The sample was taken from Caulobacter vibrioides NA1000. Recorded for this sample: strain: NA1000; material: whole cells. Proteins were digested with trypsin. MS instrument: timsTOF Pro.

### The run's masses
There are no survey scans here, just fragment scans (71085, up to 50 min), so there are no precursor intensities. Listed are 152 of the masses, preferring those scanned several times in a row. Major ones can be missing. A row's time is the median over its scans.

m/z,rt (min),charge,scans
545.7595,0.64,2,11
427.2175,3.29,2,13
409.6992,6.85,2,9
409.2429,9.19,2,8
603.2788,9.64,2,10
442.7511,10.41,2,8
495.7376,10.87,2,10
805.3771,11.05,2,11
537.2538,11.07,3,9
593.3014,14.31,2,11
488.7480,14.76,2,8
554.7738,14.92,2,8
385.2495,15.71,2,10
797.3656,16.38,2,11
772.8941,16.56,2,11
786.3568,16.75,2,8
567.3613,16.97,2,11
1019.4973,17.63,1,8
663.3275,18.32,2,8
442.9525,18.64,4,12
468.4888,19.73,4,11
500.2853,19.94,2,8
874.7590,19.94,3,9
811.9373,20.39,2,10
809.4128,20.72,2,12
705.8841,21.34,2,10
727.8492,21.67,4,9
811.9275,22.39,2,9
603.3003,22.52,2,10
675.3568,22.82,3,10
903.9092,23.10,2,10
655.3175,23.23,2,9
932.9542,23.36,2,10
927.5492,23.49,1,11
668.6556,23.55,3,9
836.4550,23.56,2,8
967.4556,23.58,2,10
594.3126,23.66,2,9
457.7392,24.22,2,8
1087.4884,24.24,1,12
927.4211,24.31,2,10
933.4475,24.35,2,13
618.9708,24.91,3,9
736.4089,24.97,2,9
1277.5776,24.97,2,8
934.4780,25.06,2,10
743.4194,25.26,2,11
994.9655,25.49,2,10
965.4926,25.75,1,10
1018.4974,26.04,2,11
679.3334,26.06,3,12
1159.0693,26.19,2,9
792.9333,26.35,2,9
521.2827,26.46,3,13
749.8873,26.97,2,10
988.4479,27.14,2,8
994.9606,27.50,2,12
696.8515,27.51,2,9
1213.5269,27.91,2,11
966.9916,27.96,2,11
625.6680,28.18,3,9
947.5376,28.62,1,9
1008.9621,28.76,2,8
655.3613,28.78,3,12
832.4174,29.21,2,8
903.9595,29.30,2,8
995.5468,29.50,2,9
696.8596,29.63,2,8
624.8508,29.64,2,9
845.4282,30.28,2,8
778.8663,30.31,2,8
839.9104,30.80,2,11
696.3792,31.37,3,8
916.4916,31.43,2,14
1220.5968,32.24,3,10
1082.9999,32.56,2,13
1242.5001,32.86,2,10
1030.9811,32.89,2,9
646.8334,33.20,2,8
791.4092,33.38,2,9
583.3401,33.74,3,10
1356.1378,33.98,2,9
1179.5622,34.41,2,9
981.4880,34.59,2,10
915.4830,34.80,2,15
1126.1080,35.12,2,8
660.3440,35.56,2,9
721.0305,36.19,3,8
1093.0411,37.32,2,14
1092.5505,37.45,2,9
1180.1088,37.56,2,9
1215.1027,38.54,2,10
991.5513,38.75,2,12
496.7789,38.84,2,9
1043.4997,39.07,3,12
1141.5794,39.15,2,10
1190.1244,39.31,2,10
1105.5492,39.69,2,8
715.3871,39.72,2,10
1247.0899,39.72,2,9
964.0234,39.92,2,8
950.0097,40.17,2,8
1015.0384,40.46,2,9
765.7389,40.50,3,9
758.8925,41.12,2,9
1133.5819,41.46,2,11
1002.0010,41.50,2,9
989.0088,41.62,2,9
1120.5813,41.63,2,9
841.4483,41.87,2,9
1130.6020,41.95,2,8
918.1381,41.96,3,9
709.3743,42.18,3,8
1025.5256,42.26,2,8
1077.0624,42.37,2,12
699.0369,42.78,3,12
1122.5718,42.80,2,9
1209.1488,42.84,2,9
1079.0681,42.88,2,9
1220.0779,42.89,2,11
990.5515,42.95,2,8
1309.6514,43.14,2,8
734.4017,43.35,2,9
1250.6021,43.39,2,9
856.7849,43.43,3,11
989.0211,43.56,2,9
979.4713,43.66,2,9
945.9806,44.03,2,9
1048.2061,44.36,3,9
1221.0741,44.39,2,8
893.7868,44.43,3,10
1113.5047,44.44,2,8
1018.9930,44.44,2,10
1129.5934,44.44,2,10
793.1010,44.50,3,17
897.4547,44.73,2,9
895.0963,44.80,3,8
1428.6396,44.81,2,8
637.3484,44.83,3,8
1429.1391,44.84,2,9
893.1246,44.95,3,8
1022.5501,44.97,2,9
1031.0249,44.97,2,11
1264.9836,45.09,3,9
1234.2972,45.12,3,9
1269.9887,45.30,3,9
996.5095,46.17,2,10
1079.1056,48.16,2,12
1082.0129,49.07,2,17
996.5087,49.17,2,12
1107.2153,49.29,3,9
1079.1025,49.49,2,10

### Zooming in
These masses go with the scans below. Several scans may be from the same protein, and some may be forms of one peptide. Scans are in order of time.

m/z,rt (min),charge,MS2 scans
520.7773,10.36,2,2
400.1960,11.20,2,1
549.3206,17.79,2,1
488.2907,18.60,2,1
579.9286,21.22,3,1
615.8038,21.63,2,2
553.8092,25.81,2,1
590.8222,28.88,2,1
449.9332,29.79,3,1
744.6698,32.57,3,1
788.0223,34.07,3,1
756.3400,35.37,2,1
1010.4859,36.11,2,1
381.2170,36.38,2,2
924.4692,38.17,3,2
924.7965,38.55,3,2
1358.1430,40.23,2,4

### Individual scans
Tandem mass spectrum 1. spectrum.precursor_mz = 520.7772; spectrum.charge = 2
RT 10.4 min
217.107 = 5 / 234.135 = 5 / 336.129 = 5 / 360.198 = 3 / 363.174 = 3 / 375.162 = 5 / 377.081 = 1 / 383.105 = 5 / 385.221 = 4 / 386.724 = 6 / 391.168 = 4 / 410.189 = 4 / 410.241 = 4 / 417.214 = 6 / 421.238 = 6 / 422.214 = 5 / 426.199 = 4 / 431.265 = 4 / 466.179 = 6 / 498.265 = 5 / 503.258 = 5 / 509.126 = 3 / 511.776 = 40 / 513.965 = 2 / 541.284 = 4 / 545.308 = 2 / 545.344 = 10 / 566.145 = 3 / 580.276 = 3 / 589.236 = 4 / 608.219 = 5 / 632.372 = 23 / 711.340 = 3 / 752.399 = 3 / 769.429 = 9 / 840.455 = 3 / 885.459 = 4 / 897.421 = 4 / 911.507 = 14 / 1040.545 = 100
Ion assignments: prec at 1040.545 | prec-18^2+ at 511.776 | y5 at 632.372 | y8 at 911.507 | y4 at 545.344 | y6 at 769.429 | y6^2+ at 385.221 | b4-18 at 391.168 | y7 at 840.455 | y6-17 at 752.399
Sequence: EAAHSQ(+0.98)LKR
Confidence: strong, 95%
Other possibilities: none

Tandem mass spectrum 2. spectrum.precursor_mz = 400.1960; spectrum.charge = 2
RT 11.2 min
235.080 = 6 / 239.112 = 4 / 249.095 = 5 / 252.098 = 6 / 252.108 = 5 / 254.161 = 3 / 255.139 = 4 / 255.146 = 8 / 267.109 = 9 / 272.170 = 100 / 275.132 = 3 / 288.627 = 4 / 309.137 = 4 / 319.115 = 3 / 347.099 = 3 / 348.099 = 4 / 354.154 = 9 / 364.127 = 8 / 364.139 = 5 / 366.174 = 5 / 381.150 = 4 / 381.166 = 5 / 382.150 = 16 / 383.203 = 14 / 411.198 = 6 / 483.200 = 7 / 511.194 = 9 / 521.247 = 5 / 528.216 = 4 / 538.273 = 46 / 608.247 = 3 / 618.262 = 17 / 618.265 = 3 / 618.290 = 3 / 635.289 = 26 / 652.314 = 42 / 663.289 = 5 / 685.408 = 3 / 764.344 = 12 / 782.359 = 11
Ion assignments: nothing assigned
Sequence: unassigned

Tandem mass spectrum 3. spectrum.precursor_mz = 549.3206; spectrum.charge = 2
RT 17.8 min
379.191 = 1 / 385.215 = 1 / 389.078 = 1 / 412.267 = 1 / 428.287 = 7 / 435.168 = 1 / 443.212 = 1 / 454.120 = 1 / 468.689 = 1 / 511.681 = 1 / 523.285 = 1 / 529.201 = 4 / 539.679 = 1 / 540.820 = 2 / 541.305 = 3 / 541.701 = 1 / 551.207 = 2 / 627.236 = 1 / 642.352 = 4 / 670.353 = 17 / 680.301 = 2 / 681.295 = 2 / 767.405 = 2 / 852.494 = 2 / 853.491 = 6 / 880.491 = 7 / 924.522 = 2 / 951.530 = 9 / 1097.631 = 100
Ion assignments: prec at 1097.631 | b6 at 670.353 | b9 at 951.530 | b8 at 880.491 | y4 at 428.287 | b5 at 541.305 | a8 at 852.494 | b7 at 767.405
Sequence: SRPVTEPLAK
Confidence: very strong, 99%
Other possibilities: none

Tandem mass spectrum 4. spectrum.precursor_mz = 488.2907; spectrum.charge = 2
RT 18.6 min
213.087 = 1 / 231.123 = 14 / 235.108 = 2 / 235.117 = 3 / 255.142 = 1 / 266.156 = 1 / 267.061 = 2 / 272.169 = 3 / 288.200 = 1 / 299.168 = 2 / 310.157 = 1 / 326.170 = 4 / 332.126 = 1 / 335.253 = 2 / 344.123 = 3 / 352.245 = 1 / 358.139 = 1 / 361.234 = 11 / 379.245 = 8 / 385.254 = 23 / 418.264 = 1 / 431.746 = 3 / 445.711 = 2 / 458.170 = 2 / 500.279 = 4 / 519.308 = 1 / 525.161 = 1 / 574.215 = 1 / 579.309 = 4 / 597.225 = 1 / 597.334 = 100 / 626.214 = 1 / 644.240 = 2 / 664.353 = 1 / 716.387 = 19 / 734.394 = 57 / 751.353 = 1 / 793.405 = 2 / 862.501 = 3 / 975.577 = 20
Ion assignments: y5 at 597.334 | y6 at 734.394 | y3 at 385.254 | y6-18 at 716.387 | b3-18 at 361.234 | b3 at 379.245 | internal-PDL at 326.170 | y4 at 500.279 | y2 at 272.169 | internal-HP at 235.117 | y7 at 862.501 | y7^2+ at 431.746 | y5^2+ at 299.168 | internal-PD at 213.087 | y2-17 at 255.142
Sequence: IKHPDLPR
Confidence: very strong, 99%
Other possibilities: none

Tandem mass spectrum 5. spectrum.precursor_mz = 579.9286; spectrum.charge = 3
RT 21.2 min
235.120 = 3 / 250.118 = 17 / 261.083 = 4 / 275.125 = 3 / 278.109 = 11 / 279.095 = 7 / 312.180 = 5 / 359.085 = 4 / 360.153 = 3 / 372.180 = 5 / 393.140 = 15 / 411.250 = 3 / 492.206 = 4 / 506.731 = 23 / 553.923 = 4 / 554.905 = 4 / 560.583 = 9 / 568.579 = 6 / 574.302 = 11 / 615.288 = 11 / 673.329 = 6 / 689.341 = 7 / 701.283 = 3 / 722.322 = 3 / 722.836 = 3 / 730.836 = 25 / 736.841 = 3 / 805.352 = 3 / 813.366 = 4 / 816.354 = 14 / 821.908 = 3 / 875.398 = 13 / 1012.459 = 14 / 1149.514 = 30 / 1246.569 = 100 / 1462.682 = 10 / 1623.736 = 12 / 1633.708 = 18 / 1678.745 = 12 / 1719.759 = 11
Ion assignments: y13^2+ at 730.836 | a2 at 250.118 | b3 at 393.140 | y14 at 1623.736 | b2 at 278.109 | y12^2+ at 673.329 | y2 at 312.180 | y7^2+ at 372.180 | b2-17 at 261.083 | y3 at 411.250 | y13-17^2+ at 722.322
Sequence: NYDIM(+15.99)NDLMSGGVHR
Confidence: moderate, 65%
Other possibilities: NYDIMNDLM(+15.99)SGGVHR [very weak, 25%]
Too few site-determining ions to place the modification firmly.

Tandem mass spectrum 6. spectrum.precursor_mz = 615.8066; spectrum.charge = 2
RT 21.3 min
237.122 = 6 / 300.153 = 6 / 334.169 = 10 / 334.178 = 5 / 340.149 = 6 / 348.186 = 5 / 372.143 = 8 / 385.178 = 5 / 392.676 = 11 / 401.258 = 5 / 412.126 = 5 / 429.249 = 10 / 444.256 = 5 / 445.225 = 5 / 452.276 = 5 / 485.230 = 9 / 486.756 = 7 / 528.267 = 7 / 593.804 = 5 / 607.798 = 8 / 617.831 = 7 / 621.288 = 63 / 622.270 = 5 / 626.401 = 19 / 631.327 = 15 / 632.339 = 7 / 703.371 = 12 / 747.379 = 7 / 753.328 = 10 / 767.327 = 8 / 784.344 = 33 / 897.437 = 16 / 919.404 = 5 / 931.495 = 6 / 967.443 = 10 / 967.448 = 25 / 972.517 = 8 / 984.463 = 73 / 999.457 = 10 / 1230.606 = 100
Ion assignments: prec at 1230.606 | y8 at 984.463 | y5 at 621.288 | y6 at 784.344 | y7 at 897.437 | y6^2+ at 392.676 | y8-17 at 967.443 | b8 at 999.457 | b4-18 at 429.249 | y6-17 at 767.327 | b6 at 747.379 | b3 at 334.178
Sequence: FVSLYHHDGR
Confidence: very strong, 99%
Other possibilities: none

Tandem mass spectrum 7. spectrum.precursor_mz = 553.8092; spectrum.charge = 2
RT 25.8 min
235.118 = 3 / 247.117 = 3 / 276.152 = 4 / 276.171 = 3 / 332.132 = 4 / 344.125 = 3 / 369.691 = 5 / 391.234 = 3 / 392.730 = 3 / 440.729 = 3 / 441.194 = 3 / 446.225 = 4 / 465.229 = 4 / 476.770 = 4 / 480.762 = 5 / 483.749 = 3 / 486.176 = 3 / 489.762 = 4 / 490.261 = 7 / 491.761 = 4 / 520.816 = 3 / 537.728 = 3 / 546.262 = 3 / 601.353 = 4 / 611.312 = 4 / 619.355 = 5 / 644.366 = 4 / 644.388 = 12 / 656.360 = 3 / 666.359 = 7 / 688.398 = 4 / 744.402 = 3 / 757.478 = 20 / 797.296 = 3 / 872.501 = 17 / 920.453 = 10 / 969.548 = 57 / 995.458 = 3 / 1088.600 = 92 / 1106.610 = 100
Ion assignments: prec at 1106.610 | y8 at 969.548 | y6 at 757.478 | y7 at 872.501 | y5 at 644.388 | b8^2+ at 480.762 | y8-17^2+ at 476.770 | b3-18 at 332.132 | y3 at 391.234 | y2-18 at 276.171 | b2 at 235.118
Sequence: HPDLPRPFK
Confidence: very strong, 99%
Other possibilities: none

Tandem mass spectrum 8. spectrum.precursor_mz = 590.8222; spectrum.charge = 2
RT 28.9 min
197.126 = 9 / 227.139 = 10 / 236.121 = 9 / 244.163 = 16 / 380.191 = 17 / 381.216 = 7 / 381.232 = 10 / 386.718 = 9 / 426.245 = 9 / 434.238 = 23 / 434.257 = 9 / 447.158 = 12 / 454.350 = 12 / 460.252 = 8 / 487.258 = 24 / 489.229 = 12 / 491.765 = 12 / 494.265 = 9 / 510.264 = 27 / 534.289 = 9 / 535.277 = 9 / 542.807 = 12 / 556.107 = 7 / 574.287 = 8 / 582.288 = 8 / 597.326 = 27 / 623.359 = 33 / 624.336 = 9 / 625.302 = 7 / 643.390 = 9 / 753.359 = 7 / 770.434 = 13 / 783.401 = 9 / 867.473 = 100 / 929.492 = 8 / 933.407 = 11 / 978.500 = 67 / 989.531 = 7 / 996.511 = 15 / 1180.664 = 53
Ion assignments: y7 at 867.473 | y8-18 at 978.500 | y5 at 623.359 | y4 at 510.264 | internal-EPFL at 487.258 | y7^2+ at 434.238 | internal-LEH at 380.191 | y2 at 244.163 | y8 at 996.511 | y6 at 770.434 | y3 at 381.232 | y2-17 at 227.139 | y9^2+ at 534.289
Sequence: LAEPFLEHPK
Confidence: very strong, 99%
Other possibilities: none

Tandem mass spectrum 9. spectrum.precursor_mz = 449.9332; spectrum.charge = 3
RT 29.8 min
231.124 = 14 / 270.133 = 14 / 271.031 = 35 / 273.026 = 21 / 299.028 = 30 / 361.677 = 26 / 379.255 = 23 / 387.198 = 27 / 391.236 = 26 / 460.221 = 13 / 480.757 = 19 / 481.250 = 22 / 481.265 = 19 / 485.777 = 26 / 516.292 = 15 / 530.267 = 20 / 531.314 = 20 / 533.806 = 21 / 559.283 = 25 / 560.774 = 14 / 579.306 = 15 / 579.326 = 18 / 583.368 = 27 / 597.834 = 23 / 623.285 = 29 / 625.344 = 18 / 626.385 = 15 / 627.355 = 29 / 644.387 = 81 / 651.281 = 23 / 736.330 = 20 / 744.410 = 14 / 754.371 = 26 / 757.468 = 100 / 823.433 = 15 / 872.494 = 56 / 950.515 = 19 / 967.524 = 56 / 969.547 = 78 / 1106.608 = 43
Relative to scan 7, the neutral mass is about 241.17 Da heavier. Shared peaks include that scan's y3, y5, y6, y7 and y8.
Ion assignments: y6 at 757.468 | y5 at 644.387 | y8 at 969.547 | y7 at 872.494 | y9 at 1106.608 | y5-17 at 627.355 | y3 at 391.236 | internal-PDLPR at 579.326
Sequence: IKHPDLPRPFK
Confidence: very strong, 99%
Other possibilities: none

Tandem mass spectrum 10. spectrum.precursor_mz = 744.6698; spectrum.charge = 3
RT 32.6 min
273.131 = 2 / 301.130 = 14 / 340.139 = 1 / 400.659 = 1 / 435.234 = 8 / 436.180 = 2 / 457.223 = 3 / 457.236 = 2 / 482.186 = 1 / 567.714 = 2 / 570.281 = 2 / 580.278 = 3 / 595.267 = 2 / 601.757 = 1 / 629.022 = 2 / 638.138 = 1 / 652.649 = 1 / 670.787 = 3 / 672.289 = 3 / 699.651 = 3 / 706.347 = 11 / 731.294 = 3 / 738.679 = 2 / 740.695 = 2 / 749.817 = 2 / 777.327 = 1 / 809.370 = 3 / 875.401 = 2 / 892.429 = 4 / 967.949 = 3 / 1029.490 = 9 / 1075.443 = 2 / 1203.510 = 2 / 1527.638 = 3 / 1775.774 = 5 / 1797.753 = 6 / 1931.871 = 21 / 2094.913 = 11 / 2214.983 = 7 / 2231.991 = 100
Ion assignments: prec at 2231.991 | y17 at 1931.871 | b2 at 301.130 | y18 at 2094.913 | y6 at 706.347 | y8 at 1029.490 | y3 at 435.234 | b16 at 1797.753 | y15 at 1775.774 | y7 at 892.429 | b7 at 731.294 | b4 at 457.223 | b12^2+ at 670.787 | y9-18^2+ at 570.281 | b10 at 1075.443 | y7-17 at 875.401 | a2 at 273.131 | b11 at 1203.510 | b3-18 at 340.139
Sequence: HYGVC(+57.02)GGC(+57.02)ALQHWAAEPYR
Confidence: very strong, 99%
Other possibilities: none

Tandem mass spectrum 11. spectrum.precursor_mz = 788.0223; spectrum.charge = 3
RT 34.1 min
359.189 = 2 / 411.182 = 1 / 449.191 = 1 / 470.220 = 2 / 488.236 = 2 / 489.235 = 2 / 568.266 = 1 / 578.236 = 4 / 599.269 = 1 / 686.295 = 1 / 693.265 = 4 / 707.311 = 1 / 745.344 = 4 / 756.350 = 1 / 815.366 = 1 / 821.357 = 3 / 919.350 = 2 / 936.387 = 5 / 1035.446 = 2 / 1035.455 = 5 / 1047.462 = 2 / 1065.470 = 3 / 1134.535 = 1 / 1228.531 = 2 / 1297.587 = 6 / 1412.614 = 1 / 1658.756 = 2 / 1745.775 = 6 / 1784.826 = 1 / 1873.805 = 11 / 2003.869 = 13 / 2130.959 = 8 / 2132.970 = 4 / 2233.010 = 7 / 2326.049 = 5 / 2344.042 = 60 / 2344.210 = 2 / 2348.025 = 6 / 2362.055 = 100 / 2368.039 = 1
Ion assignments: prec at 2362.055 | y16 at 2003.869 | y18 at 2233.010 | y14 at 1745.775 | y10 at 1297.587 | y7 at 936.387 | y8 at 1035.455 | y5 at 693.265 | y4 at 578.236 | y6 at 821.357 | b9 at 1065.470 | y13 at 1658.756 | y7-17 at 919.350 | b10 at 1228.531 | b4-18 at 470.220 | b4 at 488.236 | b3 at 359.189 | b9-18 at 1047.462 | b15 at 1784.826 | b6-18 at 686.295 | b5-18 at 599.269 | y12^2+ at 756.350 | y11 at 1412.614 | y3 at 449.191 | y6^2+ at 411.182
Sequence: ETKEESFVDYVVDKDEC(+57.02)NR
Confidence: very strong, 99%
Other possibilities: none

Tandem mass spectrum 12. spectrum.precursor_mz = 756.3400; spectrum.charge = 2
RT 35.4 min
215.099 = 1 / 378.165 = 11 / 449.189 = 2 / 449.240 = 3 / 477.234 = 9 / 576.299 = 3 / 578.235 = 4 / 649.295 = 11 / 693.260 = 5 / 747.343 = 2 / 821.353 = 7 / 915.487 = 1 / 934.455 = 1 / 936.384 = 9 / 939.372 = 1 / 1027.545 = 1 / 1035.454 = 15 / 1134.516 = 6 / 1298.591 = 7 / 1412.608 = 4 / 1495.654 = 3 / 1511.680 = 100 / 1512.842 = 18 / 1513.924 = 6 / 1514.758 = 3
Compared with scan 11, the neutral mass is about 850.38 Da lighter. The peaks in common include that scan's y3, y4, y5, y6, y7, y8 and y11. Shifted by that mass: that scan's b15 to 934.455 (b8 here).
Ion assignments: prec at 1511.680 | y8 at 1035.454 | b3 at 378.165 | y10^2+ at 649.295 | b4 at 477.234 | y7 at 936.384 | y6 at 821.353 | y9 at 1134.516 | y5 at 693.260 | y11 at 1412.608 | y4 at 578.235 | a4 at 449.240 | b5 at 576.299 | prec-18^2+ at 747.343 | y3 at 449.189 | b2 at 215.099 | b8 at 934.455
Sequence: VDYVVDKDEC(+57.02)NR
Confidence: very strong, 99%
Other possibilities: none

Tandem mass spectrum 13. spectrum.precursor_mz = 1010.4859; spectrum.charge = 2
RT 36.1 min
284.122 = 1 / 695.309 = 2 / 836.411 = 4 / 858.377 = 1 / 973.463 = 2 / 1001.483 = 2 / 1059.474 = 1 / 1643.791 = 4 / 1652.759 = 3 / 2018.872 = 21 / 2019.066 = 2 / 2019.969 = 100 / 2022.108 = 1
Ion assignments: prec at 2019.969 | y8 at 836.411 | y17 at 1643.791 | y9 at 973.463 | prec-18^2+ at 1001.483
Sequence: YNVN(+0.98)GGSIAIGHPFGMTGAR
Confidence: weak, 50%
Other possibilities: none

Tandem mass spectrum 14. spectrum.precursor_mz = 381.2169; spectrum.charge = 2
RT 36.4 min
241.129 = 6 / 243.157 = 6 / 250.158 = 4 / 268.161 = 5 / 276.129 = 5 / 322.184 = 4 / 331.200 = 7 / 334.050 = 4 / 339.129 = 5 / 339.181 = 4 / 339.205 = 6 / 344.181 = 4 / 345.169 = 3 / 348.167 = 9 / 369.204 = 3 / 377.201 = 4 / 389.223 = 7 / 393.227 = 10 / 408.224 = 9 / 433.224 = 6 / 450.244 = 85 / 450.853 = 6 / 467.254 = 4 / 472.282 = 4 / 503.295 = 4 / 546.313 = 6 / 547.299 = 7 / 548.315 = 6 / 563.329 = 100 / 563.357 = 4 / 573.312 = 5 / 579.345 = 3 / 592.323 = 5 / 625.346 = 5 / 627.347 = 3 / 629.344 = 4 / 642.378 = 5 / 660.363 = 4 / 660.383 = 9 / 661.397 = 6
Ion assignments: y5 at 563.329 | y4 at 450.244 | y3 at 393.227 | y6 at 660.383 | y4-17 at 433.224 | y5-17 at 546.313 | internal-PLGA at 339.205 | y2 at 322.184
Sequence: TPLGAFR
Confidence: very strong, 99%
Other possibilities: none

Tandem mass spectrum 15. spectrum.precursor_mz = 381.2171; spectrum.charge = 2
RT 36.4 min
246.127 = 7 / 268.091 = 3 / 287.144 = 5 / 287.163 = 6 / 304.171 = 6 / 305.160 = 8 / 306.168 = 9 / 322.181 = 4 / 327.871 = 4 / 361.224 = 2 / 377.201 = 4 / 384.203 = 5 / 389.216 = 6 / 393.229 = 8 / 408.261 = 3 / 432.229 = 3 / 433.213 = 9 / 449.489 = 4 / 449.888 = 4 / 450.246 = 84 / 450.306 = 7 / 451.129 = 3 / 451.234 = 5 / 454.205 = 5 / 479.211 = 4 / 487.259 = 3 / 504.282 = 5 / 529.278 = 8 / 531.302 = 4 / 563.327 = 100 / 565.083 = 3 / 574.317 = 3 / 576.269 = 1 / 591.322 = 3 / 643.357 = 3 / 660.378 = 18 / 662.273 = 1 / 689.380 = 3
Same precursor as scan 14 and at about the same time. Shared peaks include that scan's y2, y3, y4, y5 and y6.
Ion assignments: y5 at 563.327 | y4 at 450.246 | y6 at 660.378 | y4-17 at 433.213 | y3 at 393.229 | y2-17 at 305.160 | internal-LGAF at 389.216 | y2 at 322.181 | y6-17 at 643.357
Sequence: TPLGAFR
Confidence: very strong, 99%
Other possibilities: none

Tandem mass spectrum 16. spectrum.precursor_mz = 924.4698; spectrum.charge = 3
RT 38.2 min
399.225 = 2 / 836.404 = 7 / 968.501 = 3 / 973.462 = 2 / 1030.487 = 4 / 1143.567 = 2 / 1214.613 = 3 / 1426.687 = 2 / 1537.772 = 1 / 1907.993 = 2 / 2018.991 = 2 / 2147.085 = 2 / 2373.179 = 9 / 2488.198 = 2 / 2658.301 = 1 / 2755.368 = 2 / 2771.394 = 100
Ion assignments: prec at 2771.394 | y23 at 2373.179 | y8 at 836.404 | y10 at 1030.487 | y12 at 1214.613 | b19^2+ at 968.501 | y24 at 2488.198 | y9 at 973.462 | y20 at 2018.991 | b4 at 399.225 | y21 at 2147.085 | y11 at 1143.567 | b14-18 at 1426.687 | y26 at 2658.301
Sequence: LGIDPEKYNVNGGSIAIGHPFGMTGAR
Confidence: strong, 90%
Other possibilities: none

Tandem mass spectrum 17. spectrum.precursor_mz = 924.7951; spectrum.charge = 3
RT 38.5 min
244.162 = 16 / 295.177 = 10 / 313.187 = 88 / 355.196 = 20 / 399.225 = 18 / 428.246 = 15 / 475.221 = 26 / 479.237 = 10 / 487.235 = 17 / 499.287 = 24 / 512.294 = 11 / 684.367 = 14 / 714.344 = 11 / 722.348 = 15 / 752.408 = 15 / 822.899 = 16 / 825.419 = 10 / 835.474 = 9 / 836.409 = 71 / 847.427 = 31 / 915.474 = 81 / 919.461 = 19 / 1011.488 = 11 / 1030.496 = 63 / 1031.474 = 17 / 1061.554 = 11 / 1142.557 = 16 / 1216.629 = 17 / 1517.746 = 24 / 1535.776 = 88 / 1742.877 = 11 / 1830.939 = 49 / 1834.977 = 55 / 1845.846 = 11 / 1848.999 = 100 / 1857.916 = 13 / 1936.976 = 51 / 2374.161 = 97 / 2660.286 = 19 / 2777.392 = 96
Ion assignments: y23 at 2374.161 | y8 at 836.409 | y10 at 1030.496 | b19 at 1936.976 | internal-PEK at 355.196 | b4 at 399.225 | y9^2+ at 487.235 | b14-18^2+ at 714.344 | b17 at 1742.877
Sequence: LGIDPEKYNVN(+0.98)GGSIAIGHPFGMTGAR
Confidence: weak, 45%
Other possibilities: LGIDPEKYN(+0.98)VNGGSIAIGHPFGMTGAR [very weak, 5%]
Too few site-determining ions to place the modification firmly.

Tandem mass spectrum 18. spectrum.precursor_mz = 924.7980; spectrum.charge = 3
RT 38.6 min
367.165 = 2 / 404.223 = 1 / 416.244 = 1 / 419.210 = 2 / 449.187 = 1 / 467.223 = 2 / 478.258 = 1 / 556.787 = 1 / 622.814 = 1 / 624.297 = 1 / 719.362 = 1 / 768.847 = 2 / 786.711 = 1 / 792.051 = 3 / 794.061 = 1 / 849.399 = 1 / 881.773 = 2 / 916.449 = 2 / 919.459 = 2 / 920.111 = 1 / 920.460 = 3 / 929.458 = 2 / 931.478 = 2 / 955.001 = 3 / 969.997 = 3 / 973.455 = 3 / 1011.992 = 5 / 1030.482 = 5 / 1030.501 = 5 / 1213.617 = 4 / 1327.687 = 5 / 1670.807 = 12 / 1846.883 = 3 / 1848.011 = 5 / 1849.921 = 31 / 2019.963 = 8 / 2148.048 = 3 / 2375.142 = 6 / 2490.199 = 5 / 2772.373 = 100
Relative to scan 16, the neutral mass is about 0.98 Da heavier. Recurring here: scan 16's y9 and y10. Shifted by that mass: that scan's y20 to 2019.963, y21 to 2148.048.
Ion assignments: prec at 2772.373 | y20 at 2019.963 | y10 at 1030.482 | b9 at 1030.501 | y13 at 1327.687 | y9 at 973.455 | y21 at 2148.048 | b11^2+ at 622.814 | b5-18 at 478.258 | b10-17^2+ at 556.787 | y4 at 404.223
Sequence: LGIDPEKYNVN(+0.98)GGSIAIGHPFGMTGAR
Confidence: moderate, 80%
Other possibilities: none

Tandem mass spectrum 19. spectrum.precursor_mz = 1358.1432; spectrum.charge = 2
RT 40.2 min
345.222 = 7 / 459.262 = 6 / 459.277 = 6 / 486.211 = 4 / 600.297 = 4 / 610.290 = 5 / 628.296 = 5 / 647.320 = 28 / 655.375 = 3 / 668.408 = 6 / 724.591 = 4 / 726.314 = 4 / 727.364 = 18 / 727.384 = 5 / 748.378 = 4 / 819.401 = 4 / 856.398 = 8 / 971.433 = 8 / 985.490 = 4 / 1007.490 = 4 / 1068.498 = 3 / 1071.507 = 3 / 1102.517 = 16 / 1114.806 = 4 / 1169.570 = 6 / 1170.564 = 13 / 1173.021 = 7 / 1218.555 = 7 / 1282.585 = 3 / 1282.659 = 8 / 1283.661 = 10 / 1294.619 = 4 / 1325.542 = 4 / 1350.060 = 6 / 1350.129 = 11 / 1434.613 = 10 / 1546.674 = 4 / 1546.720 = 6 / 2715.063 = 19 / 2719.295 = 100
Ion assignments: y6 at 647.320 | b8 at 727.364 | y11 at 1102.517 | b13 isotope at 1283.661 | b10 at 971.433 | b13 at 1282.659 | b9 at 856.398 | y3 at 345.222 | y16 at 1546.720 | b12 at 1169.570 | y4 at 459.262 | b7 at 628.296 | b7-18 at 610.290 | y7 at 748.378 | a7 at 600.297 | y8 at 819.401
Sequence: AGLEGAEVEDVVLGC(+57.02)GGPEGATGMNVAR
Confidence: strong, 90%
Other possibilities: none

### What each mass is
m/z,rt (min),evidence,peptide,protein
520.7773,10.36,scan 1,EAAHSQ(+0.98)LKR,Amino acid permease (A0A0H3C7N3)
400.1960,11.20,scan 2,unknown,-
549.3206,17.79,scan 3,SRPVTEPLAK,ubiE
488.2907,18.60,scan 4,IKHPDLPR,Amino acid permease (A0A0H3C7N3)
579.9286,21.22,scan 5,NYDIM(+15.99)NDLMSGGVHR (site uncertain),ubiE
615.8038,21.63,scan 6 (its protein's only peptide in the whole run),FVSLYHHDGR,Uncharacterized protein (A0A0H3CAG7) (rests on one peptide)
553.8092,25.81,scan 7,HPDLPRPFK,Amino acid permease (A0A0H3C7N3)
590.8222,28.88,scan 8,LAEPFLEHPK,CC_1326
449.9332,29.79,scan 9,IKHPDLPRPFK,Amino acid permease (A0A0H3C7N3)
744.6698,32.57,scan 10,HYGVC(+57.02)GGC(+57.02)ALQHWAAEPYR,CC_1326
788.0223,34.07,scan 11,ETKEESFVDYVVDKDEC(+57.02)NR,acetyl-CoA C-acyltransferase (A0A0H3CFB3)
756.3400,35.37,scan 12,VDYVVDKDEC(+57.02)NR,acetyl-CoA C-acyltransferase (A0A0H3CFB3)
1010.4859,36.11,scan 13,YNVN(+0.98)GGSIAIGHPFGMTGAR (uncertain),"acetyl-CoA C-acyltransferase (A0A0H3CFB3), if the peptide is right"
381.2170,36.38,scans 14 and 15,TPLGAFR,acetyl-CoA C-acyltransferase (A0A0H3CFB3)
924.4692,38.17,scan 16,LGIDPEKYNVNGGSIAIGHPFGMTGAR,acetyl-CoA C-acyltransferase (A0A0H3CFB3)
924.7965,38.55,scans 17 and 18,LGIDPEKYNVN(+0.98)GGSIAIGHPFGMTGAR (uncertain),"acetyl-CoA C-acyltransferase (A0A0H3CFB3), if the peptide is right"
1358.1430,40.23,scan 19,AGLEGAEVEDVVLGC(+57.02)GGPEGATGMNVAR,acetyl-CoA C-acyltransferase (A0A0H3CFB3)

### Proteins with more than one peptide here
- Scans 1, 4, 7 and 9: 4 peptides of Amino acid permease (CCNA_01242, A0A0H3C7N3). These scans cover residues 18-26 and 443-453 of its 531 residues.
- Scans 3 and 5: 2 peptides of Ubiquinone/menaquinone biosynthesis C-methyltransferase UbiE (ubiE, B8GVY5). These scans cover residues 32-46 and 173-182 of its 252 residues.
- Scans 8 and 10: 2 peptides of Uncharacterized RNA methyltransferase CC_1326 (CC_1326, Q9A8M7). These scans cover residues 64-82 and 164-173 of its 415 residues.
- Scans 11, 12, 14, 15, 16 and 19: 5 peptides of acetyl-CoA C-acyltransferase (CCNA_03575, A0A0H3CFB3). These scans cover residues 42-69, 205-223, 273-279 and 333-359 of its 395 residues. Scans 13, 17 and 18 may belong here too.